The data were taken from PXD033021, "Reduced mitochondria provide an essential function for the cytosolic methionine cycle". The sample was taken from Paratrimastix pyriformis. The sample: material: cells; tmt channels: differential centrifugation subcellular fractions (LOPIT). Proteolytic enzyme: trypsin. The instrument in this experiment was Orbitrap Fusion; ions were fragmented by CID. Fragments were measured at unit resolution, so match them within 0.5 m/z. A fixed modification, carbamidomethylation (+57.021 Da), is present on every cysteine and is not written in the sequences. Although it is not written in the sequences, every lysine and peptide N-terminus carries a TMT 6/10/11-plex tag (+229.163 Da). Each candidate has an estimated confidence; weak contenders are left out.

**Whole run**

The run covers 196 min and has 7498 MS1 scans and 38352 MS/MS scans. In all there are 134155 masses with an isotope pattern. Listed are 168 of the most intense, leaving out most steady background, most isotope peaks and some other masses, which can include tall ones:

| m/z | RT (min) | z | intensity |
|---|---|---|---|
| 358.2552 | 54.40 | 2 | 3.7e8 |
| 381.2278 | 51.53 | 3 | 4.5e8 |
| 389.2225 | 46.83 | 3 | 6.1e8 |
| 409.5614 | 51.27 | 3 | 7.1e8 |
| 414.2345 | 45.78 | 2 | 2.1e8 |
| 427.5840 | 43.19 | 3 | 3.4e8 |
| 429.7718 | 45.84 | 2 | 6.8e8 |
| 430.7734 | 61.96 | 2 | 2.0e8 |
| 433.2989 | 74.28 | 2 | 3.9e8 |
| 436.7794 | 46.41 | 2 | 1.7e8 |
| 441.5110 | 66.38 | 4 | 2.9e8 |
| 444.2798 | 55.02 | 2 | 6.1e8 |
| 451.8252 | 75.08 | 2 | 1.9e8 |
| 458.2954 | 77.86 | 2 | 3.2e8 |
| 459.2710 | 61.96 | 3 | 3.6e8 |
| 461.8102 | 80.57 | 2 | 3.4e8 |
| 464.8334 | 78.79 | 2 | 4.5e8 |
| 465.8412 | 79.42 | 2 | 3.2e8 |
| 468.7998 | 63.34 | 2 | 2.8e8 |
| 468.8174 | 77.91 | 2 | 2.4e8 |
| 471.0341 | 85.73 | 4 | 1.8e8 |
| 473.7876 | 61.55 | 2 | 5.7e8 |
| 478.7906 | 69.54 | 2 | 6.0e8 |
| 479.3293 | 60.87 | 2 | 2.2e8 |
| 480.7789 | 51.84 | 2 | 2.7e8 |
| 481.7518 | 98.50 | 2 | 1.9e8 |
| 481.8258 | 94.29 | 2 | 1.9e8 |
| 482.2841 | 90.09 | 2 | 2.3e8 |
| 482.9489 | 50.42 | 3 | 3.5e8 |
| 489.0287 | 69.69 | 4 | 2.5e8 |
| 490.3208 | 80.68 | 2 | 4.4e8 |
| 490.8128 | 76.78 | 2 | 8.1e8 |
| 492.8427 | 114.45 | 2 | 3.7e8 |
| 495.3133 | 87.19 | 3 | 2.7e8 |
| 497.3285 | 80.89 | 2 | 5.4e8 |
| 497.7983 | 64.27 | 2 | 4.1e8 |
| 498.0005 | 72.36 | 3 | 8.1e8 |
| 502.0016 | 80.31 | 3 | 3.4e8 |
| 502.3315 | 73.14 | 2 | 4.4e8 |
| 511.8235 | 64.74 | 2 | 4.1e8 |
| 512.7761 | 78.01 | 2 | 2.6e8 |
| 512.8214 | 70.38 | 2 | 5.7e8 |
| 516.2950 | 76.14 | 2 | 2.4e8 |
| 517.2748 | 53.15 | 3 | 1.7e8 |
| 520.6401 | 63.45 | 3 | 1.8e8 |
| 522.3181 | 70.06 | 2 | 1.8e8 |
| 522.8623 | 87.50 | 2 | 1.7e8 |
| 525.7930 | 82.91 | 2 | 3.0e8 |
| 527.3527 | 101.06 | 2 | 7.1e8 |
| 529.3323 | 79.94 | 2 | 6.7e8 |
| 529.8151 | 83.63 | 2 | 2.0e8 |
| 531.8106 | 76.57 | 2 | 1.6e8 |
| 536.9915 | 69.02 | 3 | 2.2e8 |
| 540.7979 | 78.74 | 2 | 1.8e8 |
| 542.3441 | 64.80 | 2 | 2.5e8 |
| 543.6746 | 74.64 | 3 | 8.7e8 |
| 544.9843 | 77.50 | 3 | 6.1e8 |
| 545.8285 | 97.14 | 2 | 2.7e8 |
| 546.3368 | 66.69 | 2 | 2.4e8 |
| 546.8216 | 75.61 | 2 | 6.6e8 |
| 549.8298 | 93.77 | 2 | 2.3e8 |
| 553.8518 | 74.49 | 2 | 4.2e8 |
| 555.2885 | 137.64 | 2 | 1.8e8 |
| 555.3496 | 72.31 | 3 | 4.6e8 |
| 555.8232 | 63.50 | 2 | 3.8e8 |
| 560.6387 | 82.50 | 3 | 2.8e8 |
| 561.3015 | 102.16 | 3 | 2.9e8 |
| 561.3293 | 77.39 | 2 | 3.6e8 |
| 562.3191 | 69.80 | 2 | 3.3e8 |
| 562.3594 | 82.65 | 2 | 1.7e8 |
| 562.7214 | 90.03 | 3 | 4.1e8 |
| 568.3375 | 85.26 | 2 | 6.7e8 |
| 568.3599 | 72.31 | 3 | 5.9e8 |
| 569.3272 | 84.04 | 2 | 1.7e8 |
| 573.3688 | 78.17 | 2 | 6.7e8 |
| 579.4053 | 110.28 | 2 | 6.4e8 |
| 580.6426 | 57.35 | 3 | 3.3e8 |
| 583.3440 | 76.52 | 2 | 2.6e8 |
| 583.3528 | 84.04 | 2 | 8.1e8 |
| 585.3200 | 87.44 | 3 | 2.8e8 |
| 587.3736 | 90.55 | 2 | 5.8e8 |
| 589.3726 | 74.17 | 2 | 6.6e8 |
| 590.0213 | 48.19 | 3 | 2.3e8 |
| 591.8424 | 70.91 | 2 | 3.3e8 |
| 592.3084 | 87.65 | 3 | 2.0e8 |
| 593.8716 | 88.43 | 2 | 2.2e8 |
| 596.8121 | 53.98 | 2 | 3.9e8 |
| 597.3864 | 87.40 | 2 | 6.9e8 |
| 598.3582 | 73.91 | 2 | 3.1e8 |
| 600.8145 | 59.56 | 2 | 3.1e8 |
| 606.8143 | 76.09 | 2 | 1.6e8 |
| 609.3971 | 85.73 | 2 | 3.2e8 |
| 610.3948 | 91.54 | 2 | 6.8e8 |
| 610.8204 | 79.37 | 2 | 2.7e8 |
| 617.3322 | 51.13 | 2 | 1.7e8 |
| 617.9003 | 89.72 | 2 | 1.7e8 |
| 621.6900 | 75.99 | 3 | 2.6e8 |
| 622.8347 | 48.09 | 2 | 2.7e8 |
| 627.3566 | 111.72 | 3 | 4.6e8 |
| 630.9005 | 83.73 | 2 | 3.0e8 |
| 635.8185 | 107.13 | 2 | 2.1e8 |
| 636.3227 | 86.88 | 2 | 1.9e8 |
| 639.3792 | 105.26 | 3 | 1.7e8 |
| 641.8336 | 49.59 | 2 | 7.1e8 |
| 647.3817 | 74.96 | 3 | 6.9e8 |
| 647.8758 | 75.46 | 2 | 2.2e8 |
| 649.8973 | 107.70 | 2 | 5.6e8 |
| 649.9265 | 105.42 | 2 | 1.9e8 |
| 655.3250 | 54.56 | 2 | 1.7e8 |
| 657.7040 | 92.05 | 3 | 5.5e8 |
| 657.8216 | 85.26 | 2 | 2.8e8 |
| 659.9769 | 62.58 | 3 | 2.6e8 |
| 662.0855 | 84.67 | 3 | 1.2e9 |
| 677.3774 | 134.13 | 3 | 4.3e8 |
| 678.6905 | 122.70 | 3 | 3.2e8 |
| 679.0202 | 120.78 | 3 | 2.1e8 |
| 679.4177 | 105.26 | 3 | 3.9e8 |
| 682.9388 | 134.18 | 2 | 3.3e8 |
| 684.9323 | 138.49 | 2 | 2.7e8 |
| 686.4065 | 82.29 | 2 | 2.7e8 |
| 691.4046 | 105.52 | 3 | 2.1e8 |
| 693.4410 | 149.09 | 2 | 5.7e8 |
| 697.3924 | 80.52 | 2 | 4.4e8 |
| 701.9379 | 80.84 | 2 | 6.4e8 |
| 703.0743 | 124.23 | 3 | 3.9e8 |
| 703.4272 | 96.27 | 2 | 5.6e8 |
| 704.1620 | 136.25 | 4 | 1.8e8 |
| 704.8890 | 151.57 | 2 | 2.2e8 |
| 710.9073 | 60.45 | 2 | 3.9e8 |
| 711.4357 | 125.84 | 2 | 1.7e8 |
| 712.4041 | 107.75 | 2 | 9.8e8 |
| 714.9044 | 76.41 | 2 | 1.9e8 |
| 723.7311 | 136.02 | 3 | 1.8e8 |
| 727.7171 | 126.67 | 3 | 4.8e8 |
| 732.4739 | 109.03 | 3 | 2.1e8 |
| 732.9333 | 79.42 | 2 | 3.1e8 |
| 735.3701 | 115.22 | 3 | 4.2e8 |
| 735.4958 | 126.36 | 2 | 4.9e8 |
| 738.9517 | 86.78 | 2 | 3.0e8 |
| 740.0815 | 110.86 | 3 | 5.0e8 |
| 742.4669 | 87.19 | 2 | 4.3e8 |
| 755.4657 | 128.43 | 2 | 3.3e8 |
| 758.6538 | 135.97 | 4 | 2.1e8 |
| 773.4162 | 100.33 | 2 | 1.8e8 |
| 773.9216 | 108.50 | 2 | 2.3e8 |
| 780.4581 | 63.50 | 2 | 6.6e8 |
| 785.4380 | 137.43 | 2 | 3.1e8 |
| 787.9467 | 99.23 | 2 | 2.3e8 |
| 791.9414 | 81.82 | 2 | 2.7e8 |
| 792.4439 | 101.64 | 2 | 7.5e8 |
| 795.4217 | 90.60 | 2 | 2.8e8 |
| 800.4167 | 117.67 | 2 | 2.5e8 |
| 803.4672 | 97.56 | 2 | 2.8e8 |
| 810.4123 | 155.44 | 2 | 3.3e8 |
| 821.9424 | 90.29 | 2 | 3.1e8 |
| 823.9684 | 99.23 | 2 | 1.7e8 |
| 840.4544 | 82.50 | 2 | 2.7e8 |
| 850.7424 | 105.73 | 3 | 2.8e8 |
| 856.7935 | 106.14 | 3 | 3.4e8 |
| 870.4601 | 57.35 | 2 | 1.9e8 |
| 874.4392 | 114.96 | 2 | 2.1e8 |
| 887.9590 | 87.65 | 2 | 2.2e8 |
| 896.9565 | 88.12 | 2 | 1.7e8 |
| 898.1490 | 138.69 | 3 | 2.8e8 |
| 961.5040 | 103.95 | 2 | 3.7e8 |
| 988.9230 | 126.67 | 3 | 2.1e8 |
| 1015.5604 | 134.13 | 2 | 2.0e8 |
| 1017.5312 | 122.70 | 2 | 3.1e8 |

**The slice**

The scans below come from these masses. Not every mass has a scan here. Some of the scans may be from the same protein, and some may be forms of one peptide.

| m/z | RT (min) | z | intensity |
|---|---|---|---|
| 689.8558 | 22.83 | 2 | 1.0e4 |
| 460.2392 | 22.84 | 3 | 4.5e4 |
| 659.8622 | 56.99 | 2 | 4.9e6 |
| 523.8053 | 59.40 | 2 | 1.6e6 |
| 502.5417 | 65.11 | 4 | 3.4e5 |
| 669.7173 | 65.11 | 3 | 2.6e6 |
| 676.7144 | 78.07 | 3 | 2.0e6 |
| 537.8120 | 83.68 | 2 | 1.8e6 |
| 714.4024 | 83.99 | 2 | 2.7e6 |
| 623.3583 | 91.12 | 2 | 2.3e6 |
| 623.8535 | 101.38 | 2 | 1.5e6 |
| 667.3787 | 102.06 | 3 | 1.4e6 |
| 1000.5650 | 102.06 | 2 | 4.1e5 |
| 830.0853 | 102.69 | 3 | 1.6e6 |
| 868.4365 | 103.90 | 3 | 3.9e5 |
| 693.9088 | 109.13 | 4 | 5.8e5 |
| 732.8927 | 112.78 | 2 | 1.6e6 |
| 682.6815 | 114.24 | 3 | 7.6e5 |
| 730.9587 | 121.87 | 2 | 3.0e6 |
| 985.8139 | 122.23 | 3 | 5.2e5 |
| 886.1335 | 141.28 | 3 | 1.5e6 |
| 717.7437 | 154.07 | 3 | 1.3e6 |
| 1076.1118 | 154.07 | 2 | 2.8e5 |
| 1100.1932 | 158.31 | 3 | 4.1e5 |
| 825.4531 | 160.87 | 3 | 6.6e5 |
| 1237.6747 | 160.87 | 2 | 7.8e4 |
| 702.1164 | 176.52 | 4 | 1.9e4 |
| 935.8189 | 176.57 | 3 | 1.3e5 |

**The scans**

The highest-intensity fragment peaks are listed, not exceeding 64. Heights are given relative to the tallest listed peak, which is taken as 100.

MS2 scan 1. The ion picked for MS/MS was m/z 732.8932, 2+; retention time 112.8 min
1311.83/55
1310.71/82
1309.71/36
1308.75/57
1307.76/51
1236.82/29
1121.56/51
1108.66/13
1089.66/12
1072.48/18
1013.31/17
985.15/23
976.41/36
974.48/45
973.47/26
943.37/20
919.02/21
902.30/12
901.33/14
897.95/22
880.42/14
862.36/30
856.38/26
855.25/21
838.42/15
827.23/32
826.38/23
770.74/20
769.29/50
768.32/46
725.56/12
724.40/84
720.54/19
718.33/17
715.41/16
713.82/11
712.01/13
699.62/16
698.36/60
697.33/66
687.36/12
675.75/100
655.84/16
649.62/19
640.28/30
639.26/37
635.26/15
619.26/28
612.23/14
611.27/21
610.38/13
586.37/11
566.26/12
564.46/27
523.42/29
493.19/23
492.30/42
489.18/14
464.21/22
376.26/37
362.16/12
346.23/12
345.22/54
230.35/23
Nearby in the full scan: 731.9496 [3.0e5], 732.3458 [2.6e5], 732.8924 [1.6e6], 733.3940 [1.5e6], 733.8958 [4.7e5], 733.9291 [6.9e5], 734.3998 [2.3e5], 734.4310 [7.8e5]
Interpreted peaks: 376.26 y1+; 523.42 y2+; 610.38 y3+; 697.33 y4+; 826.38 y5+; 973.47 y6+; 345.22 b1+; 492.30 b2+; 639.26 b3+; 768.32 b4+; 855.25 b5+; 1089.66 b7+; 464.21 a2+; 611.27 a3+
Assignment: DFFESSFK, near certain

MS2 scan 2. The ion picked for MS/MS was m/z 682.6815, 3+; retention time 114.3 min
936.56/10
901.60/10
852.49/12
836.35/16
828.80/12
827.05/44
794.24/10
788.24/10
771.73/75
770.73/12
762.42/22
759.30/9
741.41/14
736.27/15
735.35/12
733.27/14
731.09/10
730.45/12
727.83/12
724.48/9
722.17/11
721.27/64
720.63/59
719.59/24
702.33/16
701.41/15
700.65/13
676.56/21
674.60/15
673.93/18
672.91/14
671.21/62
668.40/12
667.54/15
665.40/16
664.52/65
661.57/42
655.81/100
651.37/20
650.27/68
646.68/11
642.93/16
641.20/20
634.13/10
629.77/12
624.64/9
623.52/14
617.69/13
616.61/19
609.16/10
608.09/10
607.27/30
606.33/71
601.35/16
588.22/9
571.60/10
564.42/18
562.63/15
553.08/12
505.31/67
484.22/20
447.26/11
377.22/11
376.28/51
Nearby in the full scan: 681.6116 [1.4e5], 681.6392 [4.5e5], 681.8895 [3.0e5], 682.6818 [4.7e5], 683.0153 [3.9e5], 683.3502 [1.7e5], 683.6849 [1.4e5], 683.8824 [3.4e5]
Interpreted peaks: 376.28 y1+; 505.31 y2+; 606.33 y3+; 719.59 y4+; 650.27 y9++; 484.22 b6++; 564.42 b7++; 664.52 b9++; 721.27 b10++; 771.73 b11++; 827.05 b12-H2O++; 377.22 y1+ M+1; 607.27 y3+ M+1
Assignment: ELCDGYCSLLTEK, near certain

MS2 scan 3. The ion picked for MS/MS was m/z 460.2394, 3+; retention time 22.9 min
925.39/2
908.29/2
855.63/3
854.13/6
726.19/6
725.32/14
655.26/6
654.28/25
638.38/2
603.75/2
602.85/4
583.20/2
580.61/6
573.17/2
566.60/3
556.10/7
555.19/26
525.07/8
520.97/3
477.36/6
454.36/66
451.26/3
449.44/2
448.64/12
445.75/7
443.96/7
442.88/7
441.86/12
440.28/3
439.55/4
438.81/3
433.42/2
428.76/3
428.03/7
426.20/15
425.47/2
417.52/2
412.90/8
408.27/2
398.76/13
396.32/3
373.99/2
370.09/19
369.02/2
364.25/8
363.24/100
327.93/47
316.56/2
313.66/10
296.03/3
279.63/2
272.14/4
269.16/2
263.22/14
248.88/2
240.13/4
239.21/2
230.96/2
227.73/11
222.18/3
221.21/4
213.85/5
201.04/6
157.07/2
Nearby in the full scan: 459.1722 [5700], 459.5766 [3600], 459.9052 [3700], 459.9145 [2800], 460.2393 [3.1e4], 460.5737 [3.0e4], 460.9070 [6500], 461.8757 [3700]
Interpreted peaks: 426.20 y3+; 555.19 y4+; 925.39 y8+; 227.73 b2++; 263.22 b3++; 412.90 b6++; 477.36 b7++; 602.85 b9++; 327.93 y5++ or b4++; 363.24 y6++ or b5++; 654.28 y5+ or b4+; 725.32 y6+ or b5+; 556.10 y4+ M+1
Assignment: SHAEAVENHR, near certain

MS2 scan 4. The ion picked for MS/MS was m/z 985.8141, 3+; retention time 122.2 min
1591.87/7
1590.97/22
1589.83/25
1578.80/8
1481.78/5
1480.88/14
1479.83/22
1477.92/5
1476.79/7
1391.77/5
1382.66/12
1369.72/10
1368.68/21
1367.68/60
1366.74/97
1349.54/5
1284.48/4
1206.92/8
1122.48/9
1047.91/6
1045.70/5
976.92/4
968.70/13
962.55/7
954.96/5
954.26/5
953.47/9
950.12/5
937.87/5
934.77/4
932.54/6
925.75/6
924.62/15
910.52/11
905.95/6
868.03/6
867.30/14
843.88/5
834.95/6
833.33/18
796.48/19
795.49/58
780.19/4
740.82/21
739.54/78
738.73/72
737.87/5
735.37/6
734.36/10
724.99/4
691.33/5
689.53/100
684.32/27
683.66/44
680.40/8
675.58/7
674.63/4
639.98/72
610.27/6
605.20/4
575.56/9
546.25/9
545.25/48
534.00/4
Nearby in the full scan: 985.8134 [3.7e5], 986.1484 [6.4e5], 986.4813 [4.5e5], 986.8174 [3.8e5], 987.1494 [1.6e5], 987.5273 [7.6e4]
Interpreted peaks: 833.33 y7+; 962.55 y8+; 1122.48 y9+; 1366.74 y11+; 1479.83 y12+; 740.82 y12++; 1578.80 y13+; 545.25 b3+; 739.54 b5+; 867.30 b6+; 924.62 b7+; 575.56 b9++; 639.98 b10++; 689.53 b11++; 1476.79 b12+; 738.73 b12++; 1589.83 b13+; 795.49 b13++; 546.25 b3+ M+1; 925.75 b7+ M+1; 1367.68 y11+ M+1; 1477.92 b12+ M+1; 1480.88 y12+ M+1; 1590.97 b13+ M+1
Assignment: EGEPPQGPQEVVIPFCEGEEETIR, very likely

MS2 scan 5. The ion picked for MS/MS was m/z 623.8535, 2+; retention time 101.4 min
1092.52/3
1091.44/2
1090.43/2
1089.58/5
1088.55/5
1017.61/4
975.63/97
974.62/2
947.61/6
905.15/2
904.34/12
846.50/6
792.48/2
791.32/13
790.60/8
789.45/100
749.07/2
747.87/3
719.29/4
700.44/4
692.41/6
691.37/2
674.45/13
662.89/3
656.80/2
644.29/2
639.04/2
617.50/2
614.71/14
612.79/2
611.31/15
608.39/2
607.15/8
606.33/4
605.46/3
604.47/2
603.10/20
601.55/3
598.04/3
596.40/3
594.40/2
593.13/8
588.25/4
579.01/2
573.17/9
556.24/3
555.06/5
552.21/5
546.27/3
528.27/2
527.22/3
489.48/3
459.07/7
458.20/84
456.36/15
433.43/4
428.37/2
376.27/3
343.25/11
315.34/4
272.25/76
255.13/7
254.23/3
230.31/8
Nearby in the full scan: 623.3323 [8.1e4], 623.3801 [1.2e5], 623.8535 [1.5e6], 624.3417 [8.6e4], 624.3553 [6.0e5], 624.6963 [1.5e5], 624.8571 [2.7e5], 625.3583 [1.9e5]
Interpreted peaks: 272.25 y2+; 458.20 y4+; 573.17 y5+; 644.29 y6+; 791.32 y7+; 904.34 y8+; 343.25 b1+; 456.36 b2+; 674.45 b4+; 789.45 b5+; 846.50 b6+; 975.63 b7+; 254.23 y2-H2O+; 255.13 y2-NH3+; 315.34 a1+; 428.37 a2+; 614.71 prec-H2O++; 459.07 y4+ M+1; 790.60 b5+ M+1; 792.48 y7+ M+1; 905.15 y8+ M+1
Assignment: LIFAN(deam)GEPR, near certain

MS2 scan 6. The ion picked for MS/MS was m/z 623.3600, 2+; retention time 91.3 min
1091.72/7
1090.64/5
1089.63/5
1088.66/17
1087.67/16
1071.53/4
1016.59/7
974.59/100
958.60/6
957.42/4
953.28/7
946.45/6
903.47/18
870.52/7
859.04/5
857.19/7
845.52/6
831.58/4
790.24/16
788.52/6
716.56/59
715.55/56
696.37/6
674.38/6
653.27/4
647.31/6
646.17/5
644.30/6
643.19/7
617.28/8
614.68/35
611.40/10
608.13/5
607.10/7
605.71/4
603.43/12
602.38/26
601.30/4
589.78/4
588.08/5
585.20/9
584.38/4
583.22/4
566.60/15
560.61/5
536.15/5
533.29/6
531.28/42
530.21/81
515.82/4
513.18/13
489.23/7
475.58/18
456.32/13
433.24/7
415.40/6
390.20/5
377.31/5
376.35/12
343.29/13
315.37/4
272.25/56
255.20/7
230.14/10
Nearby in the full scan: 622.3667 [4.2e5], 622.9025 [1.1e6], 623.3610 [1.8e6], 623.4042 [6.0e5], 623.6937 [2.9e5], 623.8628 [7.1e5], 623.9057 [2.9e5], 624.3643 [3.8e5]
Against scan 5, this peptide measures about 0.99 Da lighter. The peaks in common include scan 5's b1+, b2+, b4+ and y2+.
Interpreted peaks: 272.25 y2+; 790.24 y7+; 903.47 y8+; 343.29 b1+; 456.32 b2+; 603.43 b3+; 674.38 b4+; 788.52 b5+; 845.52 b6+; 974.59 b7+; 1071.53 b8+; 255.20 y2-NH3+; 315.37 a1+; 614.68 prec-H2O++
Assignment: LIFANGEPR, very likely

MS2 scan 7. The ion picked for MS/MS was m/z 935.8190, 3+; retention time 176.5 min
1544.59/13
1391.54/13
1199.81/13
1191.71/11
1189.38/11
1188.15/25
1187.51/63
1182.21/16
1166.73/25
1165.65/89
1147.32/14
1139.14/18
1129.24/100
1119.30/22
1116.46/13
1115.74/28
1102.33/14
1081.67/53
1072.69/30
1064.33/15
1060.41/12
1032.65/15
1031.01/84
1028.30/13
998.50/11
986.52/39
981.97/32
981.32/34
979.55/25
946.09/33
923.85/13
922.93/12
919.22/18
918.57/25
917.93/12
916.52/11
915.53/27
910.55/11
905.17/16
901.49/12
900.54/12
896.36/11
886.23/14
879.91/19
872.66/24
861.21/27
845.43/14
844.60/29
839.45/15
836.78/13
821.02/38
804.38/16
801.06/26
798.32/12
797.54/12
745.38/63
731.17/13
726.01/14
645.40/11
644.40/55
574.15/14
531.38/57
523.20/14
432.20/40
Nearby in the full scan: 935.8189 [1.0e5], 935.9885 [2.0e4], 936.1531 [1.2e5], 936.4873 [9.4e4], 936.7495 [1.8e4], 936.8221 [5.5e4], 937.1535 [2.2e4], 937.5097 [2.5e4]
Interpreted peaks: 432.20 y3+; 745.38 y6+; 844.60 y7+; 915.53 y8+; 986.52 y9+; 1115.74 y10+; 821.02 y15++; 1165.65 b9+; 910.55 b15++; 946.09 b16++; 981.32 b17++; 1031.01 b18++; 1187.51 b21++; 901.49 b15-H2O++; 531.38 b3+ or y4+; 644.40 y5+ or b4+; 1072.69 b19-H2O++ or y20-H2O++; 1081.67 y20++ or b19++; 1129.24 b20-H2O++ or y21-H2O++; 845.43 y7+ M+1; 916.52 y8+ M+1; 1166.73 b9+ M+1
Assignment: TSLLSDMSTPEADLEAAVTLVEQR, near certain

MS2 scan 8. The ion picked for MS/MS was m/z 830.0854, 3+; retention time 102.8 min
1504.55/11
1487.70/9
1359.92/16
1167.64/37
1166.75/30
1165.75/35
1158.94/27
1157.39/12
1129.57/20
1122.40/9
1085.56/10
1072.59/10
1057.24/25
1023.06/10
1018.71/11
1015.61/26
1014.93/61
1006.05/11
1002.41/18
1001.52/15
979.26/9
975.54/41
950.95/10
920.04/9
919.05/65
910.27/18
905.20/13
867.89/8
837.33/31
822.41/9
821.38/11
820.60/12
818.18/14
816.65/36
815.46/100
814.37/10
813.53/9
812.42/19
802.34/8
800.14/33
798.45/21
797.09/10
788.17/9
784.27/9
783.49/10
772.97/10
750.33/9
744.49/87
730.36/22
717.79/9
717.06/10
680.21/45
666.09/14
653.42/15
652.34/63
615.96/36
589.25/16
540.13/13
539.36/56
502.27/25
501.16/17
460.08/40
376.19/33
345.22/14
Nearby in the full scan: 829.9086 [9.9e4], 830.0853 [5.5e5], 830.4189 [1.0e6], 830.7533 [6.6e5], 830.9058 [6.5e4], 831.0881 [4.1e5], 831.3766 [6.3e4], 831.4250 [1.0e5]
Interpreted peaks: 376.19 y1+; 539.36 y2+; 652.34 y3+; 815.46 y4+; 1001.52 y5+; 1129.57 y6+; 950.95 y12++; 1014.93 y13++; 1072.59 y14++; 345.22 b1+; 460.08 b2+; 589.25 b3+; 502.27 b6++; 615.96 b8++; 680.21 b9++; 1487.70 b10+; 744.49 b10++; 837.33 b11++; 919.05 b12++; 975.54 b13++; 1057.24 b14++; 1006.05 y13-H2O++; 653.42 y3+ M+1; 816.65 y4+ M+1
Assignment: DDEREEVQEQWYLYK, near certain

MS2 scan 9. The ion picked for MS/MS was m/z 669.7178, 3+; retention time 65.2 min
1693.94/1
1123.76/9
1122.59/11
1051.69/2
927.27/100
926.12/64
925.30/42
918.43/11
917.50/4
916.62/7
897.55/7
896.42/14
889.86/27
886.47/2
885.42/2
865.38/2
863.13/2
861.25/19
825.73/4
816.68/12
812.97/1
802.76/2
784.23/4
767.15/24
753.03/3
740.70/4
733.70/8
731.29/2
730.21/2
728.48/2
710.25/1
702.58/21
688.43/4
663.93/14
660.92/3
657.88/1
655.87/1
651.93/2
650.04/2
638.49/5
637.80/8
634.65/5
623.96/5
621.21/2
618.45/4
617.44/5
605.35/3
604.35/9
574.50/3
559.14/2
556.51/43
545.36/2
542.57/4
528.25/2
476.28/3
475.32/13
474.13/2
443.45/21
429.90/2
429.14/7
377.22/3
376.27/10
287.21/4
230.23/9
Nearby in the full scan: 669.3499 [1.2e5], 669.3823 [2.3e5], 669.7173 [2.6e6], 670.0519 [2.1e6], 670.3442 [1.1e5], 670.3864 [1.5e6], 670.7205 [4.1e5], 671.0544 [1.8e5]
Interpreted peaks: 376.27 y1+; 475.32 y2+; 604.35 y3+; 896.42 y5+; 1122.59 y7+; 740.70 y8++; 784.23 y9++; 861.25 y11++; 574.50 y11+++; 287.21 b1+; 528.25 b4+; 443.45 b5++; 556.51 b7++; 637.80 b8++; 702.58 b9++; 767.15 b10++; 816.68 b11++; 663.93 prec-H2O+++; 377.22 y1+ M+1; 476.28 y2+ M+1; 605.35 y3+ M+1; 897.55 y5+ M+1; 1123.76 y7+ M+1
Assignment: GPGSKPEYEEVK, near certain

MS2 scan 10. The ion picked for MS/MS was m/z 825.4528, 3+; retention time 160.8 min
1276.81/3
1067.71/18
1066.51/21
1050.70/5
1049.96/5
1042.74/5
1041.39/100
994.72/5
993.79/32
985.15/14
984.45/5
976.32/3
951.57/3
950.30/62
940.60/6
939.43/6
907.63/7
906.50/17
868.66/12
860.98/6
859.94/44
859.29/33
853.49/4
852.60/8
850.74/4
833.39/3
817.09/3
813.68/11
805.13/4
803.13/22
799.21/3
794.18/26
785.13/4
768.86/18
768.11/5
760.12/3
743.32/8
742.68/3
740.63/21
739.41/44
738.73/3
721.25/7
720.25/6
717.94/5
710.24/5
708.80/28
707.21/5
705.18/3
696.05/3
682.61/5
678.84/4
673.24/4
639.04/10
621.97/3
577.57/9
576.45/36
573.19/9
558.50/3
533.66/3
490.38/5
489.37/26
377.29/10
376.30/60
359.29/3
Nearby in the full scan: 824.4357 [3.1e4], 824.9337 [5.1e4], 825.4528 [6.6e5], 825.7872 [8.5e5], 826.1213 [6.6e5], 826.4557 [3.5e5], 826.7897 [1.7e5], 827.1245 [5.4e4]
Interpreted peaks: 376.30 y1+; 489.37 y2+; 576.45 y3+; 739.41 y4+; 852.60 y5+; 785.13 y12++; 951.57 y14++; 906.50 b5+; 1066.51 b6+; 1276.81 b8+; 639.04 b8++; 717.94 b10++; 768.86 b11++; 868.66 b13++; 950.30 b14++; 993.79 b15++; 708.80 b10-H2O++; 803.13 b12-H2O++; 1041.39 b16-H2O++; 377.29 y1+ M+1; 490.38 y2+ M+1; 577.57 y3+ M+1; 853.49 y5+ M+1; 907.63 b5+ M+1; 1067.71 b6+ M+1
Assignment: ETLFWCPLSATSLYSIK, near certain

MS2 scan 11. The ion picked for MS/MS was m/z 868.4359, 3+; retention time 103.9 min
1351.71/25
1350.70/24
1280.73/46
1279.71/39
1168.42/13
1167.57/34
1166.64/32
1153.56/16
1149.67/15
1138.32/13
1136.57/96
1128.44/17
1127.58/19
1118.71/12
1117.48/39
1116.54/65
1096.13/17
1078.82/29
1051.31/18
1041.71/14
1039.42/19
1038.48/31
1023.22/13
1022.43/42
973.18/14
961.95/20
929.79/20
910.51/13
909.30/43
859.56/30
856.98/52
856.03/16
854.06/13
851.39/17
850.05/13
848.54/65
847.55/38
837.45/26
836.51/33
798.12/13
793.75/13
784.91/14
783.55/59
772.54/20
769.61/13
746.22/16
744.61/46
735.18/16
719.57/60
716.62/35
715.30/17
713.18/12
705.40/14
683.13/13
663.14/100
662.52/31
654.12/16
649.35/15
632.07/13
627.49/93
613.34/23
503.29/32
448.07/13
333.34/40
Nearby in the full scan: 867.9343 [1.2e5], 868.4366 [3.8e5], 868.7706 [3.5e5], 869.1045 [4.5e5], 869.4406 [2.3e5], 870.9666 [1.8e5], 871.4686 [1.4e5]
Interpreted peaks: 333.34 y3+; 448.07 y4+; 746.22 y7+; 909.30 y8+; 1038.48 y9+; 1166.64 y10+; 1279.71 y11+; 1350.70 y12+; 744.61 y13++; 1051.31 y20++; 503.29 b3+; 715.30 b5+; 1116.54 b10+; 627.49 b11++; 663.14 b12++; 719.57 b13++; 783.55 b14++; 929.79 b16++; 1022.43 b18++; 1078.82 b19++; 654.12 b12-H2O++; 1039.42 y9+ M+1; 1117.48 b10+ M+1; 1351.71 y12+ M+1
Assignment: GTDIVTGGADHALQEYNAIDGTR, near certain

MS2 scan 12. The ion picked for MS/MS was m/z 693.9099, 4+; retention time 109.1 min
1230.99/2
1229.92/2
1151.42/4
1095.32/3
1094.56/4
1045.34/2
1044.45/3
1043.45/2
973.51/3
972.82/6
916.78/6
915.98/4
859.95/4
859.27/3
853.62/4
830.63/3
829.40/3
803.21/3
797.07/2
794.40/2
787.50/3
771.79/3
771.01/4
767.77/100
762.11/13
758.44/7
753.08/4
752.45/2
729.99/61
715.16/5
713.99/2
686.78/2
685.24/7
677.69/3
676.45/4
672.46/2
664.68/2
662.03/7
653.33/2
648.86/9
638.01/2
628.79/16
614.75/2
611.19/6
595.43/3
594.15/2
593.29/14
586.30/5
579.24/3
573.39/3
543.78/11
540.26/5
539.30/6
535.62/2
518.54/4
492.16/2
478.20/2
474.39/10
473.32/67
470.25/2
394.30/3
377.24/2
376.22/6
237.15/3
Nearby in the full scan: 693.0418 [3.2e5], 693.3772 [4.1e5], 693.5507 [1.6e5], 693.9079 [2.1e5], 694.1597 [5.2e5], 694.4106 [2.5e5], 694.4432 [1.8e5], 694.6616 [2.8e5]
Interpreted peaks: 376.22 y1+; 473.32 y2+; 586.30 y3+; 829.40 y5+; 595.43 b3+; 915.98 b12++; 648.86 b13+++; 729.99 b15+++; 767.77 b16+++; 478.20 b2-H2O+; 377.24 y1+ M+1; 474.39 y2+ M+1
Assignment: HEVPPEDKDVLLLNELPK, very likely

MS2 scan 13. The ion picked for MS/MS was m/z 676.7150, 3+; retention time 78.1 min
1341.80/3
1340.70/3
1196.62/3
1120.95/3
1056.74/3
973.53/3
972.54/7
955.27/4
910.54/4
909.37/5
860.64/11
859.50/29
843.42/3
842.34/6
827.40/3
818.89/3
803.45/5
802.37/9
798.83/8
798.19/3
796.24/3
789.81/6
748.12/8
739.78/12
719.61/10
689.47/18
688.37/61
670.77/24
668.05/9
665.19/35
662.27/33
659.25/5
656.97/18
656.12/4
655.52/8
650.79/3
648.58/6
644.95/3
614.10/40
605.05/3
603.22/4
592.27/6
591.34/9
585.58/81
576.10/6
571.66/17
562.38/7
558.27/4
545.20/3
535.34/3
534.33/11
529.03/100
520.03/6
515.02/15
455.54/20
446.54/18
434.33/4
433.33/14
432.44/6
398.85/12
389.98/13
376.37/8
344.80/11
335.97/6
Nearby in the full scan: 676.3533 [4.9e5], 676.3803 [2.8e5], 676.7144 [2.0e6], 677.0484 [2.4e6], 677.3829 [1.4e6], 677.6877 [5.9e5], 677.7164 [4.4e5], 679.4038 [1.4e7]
Interpreted peaks: 376.37 y1+; 433.33 y2+; 534.33 y3+; 591.34 y4+; 688.37 y5+; 344.80 y5++; 802.37 y6+; 859.50 y7+; 972.54 y8+; 558.27 b3+; 398.85 b5++; 909.37 b6+; 455.54 b6++; 529.03 b7++; 585.58 b8++; 614.10 b9++; 1340.70 b10+; 719.61 b11++; 748.12 b12++; 662.27 b10-H2O++ or b10-NH3++; 434.33 y2+ M+1; 535.34 y3+ M+1; 689.47 y5+ M+1; 803.45 y6+ M+1; 860.64 y7+ M+1; 973.53 y8+ M+1; 1341.80 b10+ M+1
Assignment: EAQHTLFIGNPGTGK, near certain

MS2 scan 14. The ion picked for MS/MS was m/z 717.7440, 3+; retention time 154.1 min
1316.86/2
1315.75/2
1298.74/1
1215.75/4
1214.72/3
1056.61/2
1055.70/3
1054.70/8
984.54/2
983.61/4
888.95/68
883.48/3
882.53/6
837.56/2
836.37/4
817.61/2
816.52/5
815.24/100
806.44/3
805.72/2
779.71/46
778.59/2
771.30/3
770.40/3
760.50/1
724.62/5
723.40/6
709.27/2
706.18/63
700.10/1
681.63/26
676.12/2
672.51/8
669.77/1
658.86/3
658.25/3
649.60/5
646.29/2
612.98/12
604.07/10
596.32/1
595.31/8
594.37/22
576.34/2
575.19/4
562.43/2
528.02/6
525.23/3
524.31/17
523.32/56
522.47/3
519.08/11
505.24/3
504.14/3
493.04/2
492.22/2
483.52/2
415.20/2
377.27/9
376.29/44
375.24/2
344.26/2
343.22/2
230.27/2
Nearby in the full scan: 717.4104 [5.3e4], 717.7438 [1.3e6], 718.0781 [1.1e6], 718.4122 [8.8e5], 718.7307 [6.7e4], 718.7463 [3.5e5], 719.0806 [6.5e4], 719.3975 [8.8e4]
Interpreted peaks: 376.29 y1+; 523.32 y2+; 594.37 y3+; 723.40 y4+; 836.37 y5+; 343.22 b1+; 672.51 b4+; 882.53 b6+; 983.61 b7+; 1054.70 b8+; 528.02 b8++; 1214.72 b9+; 1315.75 b10+; 658.25 b10++; 779.71 b12++; 815.24 b13++; 888.95 b14++; 519.08 b8-H2O++; 706.18 b11-H2O++; 770.40 b12-H2O++; 377.27 y1+ M+1; 524.31 y2+ M+1; 595.31 y3+ M+1; 837.56 y5+ M+1; 883.48 b6+ M+1; 984.54 b7+ M+1; 1055.70 b8+ M+1; 1316.86 b10+ M+1
Assignment: LLTDPLTACTLEAFK, near certain

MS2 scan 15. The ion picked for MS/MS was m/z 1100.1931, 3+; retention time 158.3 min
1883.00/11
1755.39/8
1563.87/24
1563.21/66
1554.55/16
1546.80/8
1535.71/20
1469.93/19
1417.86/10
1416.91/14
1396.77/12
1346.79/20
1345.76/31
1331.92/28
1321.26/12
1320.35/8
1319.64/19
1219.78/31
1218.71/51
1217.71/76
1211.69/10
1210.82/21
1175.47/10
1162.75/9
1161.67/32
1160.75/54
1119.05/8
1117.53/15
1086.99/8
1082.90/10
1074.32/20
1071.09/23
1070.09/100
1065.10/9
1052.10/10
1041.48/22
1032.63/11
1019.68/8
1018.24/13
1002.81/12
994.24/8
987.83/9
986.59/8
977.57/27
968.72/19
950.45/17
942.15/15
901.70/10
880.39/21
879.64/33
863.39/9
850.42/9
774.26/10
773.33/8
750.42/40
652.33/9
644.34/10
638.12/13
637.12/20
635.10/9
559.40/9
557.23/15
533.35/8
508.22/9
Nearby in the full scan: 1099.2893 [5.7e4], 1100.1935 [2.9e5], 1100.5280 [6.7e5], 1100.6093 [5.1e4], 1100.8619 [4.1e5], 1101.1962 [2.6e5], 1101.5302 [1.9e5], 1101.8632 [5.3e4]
Interpreted peaks: 508.22 y3+; 637.12 y4+; 750.42 y5+; 879.64 y6+; 950.45 y7+; 1160.75 y9+; 1217.71 y10+; 1345.76 y11+; 1416.91 y12+; 557.23 b3+; 644.34 b4+; 901.70 b6+; 1117.53 b8+; 1319.64 b10+; 1535.71 b12+; 1883.00 b15+; 942.15 b15++; 977.57 b16++; 1070.09 b18++; 1175.47 b20++; 1210.82 b21++; 1331.92 b23++; 1469.93 b25++; 1563.21 b26++; 968.72 b16-H2O++; 773.33 b5+ or y13++; 1041.48 b17++ or y18++; 1161.67 y9+ M+1; 1346.79 y11+ M+1; 1417.86 y12+ M+1
Assignment: DVLSEQDTTTSESMEAQGPLAEIEFWR, near certain

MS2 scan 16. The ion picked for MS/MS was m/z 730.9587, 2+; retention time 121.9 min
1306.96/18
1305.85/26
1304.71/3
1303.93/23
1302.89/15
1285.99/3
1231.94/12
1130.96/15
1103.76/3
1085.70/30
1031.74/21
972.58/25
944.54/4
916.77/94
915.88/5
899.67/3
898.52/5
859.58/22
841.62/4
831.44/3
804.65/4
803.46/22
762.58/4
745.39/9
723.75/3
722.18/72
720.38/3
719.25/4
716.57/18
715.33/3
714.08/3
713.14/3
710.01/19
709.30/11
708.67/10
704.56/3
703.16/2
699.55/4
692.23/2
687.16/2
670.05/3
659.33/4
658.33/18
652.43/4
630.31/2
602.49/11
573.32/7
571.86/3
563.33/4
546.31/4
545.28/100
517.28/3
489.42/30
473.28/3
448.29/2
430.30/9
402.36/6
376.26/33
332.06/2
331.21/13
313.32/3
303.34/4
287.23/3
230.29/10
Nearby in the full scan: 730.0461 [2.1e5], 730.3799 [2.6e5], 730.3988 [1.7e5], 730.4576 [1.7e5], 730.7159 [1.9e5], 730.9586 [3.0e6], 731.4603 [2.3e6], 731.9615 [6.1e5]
Interpreted peaks: 376.26 y1+; 489.42 y2+; 602.49 y3+; 716.57 y4+; 803.46 y5+; 916.77 y6+; 1031.74 y7+; 1130.96 y8+; 331.21 b1+; 430.30 b2+; 545.28 b3+; 658.33 b4+; 745.39 b5+; 859.58 b6+; 972.58 b7+; 1085.70 b8+; 699.55 y4-NH3+; 898.52 y6-H2O+; 841.62 b6-H2O+; 303.34 a1+; 517.28 a3+; 722.18 prec-H2O++; 546.31 b3+ M+1; 659.33 b4+ M+1; 804.65 y5+ M+1
Assignment: TVDLSNILK, near certain

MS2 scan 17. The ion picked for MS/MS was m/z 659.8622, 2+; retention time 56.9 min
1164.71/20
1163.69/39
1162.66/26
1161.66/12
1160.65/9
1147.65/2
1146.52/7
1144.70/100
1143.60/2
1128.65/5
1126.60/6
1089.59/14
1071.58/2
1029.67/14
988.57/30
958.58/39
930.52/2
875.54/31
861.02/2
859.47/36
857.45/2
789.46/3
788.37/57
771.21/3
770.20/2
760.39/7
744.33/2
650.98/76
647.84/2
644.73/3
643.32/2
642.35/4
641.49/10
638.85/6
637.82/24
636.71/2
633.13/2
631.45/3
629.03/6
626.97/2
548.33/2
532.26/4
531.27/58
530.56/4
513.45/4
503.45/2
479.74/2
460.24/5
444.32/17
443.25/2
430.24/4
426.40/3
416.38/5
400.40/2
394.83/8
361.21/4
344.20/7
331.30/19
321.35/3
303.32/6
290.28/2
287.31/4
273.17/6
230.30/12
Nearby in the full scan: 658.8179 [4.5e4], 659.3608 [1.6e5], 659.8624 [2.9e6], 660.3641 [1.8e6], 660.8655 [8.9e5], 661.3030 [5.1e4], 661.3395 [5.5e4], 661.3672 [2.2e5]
Interpreted peaks: no ion series assigned
Assignment: unknown

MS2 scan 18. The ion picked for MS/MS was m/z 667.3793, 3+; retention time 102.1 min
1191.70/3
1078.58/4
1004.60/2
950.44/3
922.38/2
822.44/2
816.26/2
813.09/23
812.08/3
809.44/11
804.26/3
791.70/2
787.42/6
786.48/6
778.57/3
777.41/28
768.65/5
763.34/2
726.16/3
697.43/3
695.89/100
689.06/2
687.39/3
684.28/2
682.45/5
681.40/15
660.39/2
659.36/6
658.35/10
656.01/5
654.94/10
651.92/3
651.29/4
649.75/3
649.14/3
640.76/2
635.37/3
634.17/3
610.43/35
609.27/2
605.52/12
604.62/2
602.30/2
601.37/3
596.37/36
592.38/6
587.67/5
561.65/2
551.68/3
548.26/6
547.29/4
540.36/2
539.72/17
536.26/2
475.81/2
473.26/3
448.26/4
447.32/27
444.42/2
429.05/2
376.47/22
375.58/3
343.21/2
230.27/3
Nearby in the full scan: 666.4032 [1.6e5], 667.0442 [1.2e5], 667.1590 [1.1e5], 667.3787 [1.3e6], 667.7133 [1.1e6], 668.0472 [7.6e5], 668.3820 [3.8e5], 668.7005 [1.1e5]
Interpreted peaks: 376.47 y1+; 447.32 y2+; 610.43 y3+; 681.40 y4+; 809.44 y5+; 343.21 b1+; 444.42 b2+; 822.44 b5+; 950.44 b6+; 475.81 b6++; 1078.58 b7+; 539.72 b7++; 1191.70 b8+; 596.37 b8++; 695.89 b10++; 777.41 b11++; 813.09 b12++; 592.38 y3-H2O+; 448.26 y2+ M+1; 682.45 y4+ M+1
Assignment: LTSQYQQLQAYAK, near certain

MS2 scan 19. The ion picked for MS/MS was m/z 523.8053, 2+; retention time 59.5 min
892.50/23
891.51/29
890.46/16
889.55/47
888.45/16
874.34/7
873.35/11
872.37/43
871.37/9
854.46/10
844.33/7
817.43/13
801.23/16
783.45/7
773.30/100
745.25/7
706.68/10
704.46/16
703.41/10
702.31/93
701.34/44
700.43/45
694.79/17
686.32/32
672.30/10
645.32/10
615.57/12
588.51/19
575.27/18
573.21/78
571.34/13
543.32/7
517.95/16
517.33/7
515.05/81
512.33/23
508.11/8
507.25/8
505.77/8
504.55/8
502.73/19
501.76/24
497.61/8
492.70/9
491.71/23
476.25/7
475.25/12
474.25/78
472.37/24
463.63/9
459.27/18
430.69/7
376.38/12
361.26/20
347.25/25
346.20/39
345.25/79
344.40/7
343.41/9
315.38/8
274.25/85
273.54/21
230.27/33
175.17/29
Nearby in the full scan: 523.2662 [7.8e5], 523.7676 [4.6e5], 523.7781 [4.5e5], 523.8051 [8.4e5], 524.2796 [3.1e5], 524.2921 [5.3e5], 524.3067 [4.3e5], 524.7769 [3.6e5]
Interpreted peaks: 175.17 y1+; 347.25 y3+; 575.27 y5+; 704.46 y6+; 343.41 b1+; 472.37 b2+; 571.34 b3+; 700.43 b4+; 459.27 y4-NH3+; 783.45 b5-H2O+; 854.46 b6-H2O+; 315.38 a1+; 543.32 a3+; 515.05 prec-H2O++
Assignment: IEVETAR, very likely

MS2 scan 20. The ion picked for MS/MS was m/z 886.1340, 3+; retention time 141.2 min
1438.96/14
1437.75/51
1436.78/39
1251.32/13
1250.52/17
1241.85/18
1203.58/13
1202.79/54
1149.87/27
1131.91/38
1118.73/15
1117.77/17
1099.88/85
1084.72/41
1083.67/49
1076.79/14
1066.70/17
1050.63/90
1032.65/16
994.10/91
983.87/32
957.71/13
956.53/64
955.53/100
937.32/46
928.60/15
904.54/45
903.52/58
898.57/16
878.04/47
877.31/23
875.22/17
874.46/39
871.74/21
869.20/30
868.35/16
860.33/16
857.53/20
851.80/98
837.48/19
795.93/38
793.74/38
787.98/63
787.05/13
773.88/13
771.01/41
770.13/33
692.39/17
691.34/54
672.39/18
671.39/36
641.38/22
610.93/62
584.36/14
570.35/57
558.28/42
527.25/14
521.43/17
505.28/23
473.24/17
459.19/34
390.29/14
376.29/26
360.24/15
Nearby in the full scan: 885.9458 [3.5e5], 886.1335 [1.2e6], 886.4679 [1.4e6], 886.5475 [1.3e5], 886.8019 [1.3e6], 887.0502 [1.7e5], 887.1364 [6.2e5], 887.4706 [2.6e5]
Interpreted peaks: 360.24 y3+; 459.19 y4+; 558.28 y5+; 671.39 y6+; 898.57 y8+; 955.53 y9+; 1083.67 y10+; 610.93 y11++; 770.13 y14++; 877.31 y16++; 983.87 y18++; 1076.79 y19++; 505.28 b2+; 691.34 b3+; 903.52 b5+; 1117.77 b7+; 1436.78 b10+; 851.80 b12++; 937.32 b14++; 1099.88 b17++; 1241.85 b20++; 672.39 y6+ M+1; 692.39 b3+ M+1; 956.53 y9+ M+1; 1084.72 y10+ M+1
Assignment: FQWPDTLGFDHQGNLLVVANR, near certain

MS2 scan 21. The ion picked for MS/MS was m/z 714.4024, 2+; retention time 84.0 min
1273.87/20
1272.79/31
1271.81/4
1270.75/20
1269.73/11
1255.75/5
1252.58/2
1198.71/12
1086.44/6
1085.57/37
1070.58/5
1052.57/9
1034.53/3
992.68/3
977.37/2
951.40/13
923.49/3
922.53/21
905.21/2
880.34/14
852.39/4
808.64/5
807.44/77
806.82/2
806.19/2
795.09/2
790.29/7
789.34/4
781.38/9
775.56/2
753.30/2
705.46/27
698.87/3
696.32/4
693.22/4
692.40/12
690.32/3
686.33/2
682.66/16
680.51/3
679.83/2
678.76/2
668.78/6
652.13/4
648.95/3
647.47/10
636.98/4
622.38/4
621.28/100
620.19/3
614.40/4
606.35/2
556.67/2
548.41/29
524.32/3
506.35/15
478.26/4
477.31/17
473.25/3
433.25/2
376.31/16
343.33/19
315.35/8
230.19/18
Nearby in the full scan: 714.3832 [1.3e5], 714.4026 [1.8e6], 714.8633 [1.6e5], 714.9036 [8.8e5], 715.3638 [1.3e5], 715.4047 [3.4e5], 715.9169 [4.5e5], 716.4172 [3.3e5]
Interpreted peaks: 376.31 y1+; 477.31 y2+; 548.41 y3+; 647.47 y4+; 807.44 y5+; 922.53 y6+; 1085.57 y7+; 343.33 b1+; 506.35 b2+; 621.28 b3+; 781.38 b4+; 880.34 b5+; 951.40 b6+; 1052.57 b7+; 1034.53 b7-H2O+; 705.46 prec-H2O++; 622.38 b3+ M+1; 1086.44 y7+ M+1
Assignment: LYDCVATK, near certain

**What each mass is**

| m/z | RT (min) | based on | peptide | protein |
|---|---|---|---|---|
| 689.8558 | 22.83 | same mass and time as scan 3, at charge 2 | SHAEAVENHR | Dynein heavy chain 2 (A0ABQ8UCZ1) |
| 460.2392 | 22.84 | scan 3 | SHAEAVENHR | Dynein heavy chain 2 (A0ABQ8UCZ1) |
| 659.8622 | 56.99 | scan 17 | unknown | - |
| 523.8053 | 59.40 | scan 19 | IEVETAR | Dynein heavy chain 2 (A0ABQ8UCZ1) |
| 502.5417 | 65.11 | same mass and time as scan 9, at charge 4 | GPGSKPEYEEVK | Dynein heavy chain 2 (A0ABQ8UCZ1) |
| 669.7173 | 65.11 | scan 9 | GPGSKPEYEEVK | Dynein heavy chain 2 (A0ABQ8UCZ1) |
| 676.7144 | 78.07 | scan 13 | EAQHTLFIGNPGTGK | Dynein heavy chain 2 (A0ABQ8UCZ1) |
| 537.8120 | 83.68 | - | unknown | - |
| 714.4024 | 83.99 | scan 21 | LYDCVATK | Dynein heavy chain 2 (A0ABQ8UCZ1) |
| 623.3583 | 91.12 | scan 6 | LIFANGEPR | Major royal jelly protein (A0ABQ8UJ78) |
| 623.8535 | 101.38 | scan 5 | LIFAN(deam)GEPR | Major royal jelly protein (A0ABQ8UJ78) |
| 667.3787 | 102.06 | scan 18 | LTSQYQQLQAYAK | Dynein heavy chain 2 (A0ABQ8UCZ1) |
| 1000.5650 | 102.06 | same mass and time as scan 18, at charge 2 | LTSQYQQLQAYAK | Dynein heavy chain 2 (A0ABQ8UCZ1) |
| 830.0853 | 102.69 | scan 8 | DDEREEVQEQWYLYK | Dynein heavy chain 2 (A0ABQ8UCZ1) |
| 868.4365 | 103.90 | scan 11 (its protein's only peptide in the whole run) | GTDIVTGGADHALQEYNAIDGTR | WD domain (A0ABQ8UXS4) (rests on one peptide) |
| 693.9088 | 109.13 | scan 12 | HEVPPEDKDVLLLNELPK | Dynein heavy chain 2 (A0ABQ8UCZ1) |
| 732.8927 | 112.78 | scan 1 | DFFESSFK | Dynein heavy chain 2 (A0ABQ8UCZ1) |
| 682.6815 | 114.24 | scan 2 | ELCDGYCSLLTEK | Dynein heavy chain 2 (A0ABQ8UCZ1) |
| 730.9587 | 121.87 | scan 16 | TVDLSNILK | Dynein heavy chain 2 (A0ABQ8UCZ1) |
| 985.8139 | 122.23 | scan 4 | EGEPPQGPQEVVIPFCEGEEETIR | Dynein heavy chain 2 (A0ABQ8UCZ1) |
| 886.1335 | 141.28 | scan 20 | FQWPDTLGFDHQGNLLVVANR | Major royal jelly protein (A0ABQ8UJ78) |
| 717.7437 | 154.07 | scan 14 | LLTDPLTACTLEAFK | Dynein heavy chain 2 (A0ABQ8UCZ1) |
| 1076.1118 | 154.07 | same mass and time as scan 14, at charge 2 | LLTDPLTACTLEAFK | Dynein heavy chain 2 (A0ABQ8UCZ1) |
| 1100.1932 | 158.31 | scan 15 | DVLSEQDTTTSESMEAQGPLAEIEFWR | Dynein heavy chain 2 (A0ABQ8UCZ1) |
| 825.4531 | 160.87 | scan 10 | ETLFWCPLSATSLYSIK | Major royal jelly protein (A0ABQ8UJ78) |
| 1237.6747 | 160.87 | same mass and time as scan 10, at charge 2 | ETLFWCPLSATSLYSIK | Major royal jelly protein (A0ABQ8UJ78) |
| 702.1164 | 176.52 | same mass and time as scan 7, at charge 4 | TSLLSDMSTPEADLEAAVTLVEQR | Major royal jelly protein (A0ABQ8UJ78) |
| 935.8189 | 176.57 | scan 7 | TSLLSDMSTPEADLEAAVTLVEQR | Major royal jelly protein (A0ABQ8UJ78) |

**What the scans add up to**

- Scans 1, 2, 3, 4, 8, 9, 12, 13, 14, 15, 16, 18, 19 and 21: 14 peptides of Dynein heavy chain 2 (PAPYR_7518, A0ABQ8UCZ1). These scans cover residues 116-142, 145-153, 188-197, 526-538, 560-583, 918-932, 1293-1300, 1366-1383, 2663-2670, 2781-2795, 2955-2969, 3071-3082, 3365-3377 and 3451-3457 of its 3823 residues.
- Scans 5, 6, 7, 10 and 20: 4 peptides of Major royal jelly protein (PAPYR_7265, A0ABQ8UJ78). These scans cover residues 85-93, 266-306 and 351-371 of its 469 residues.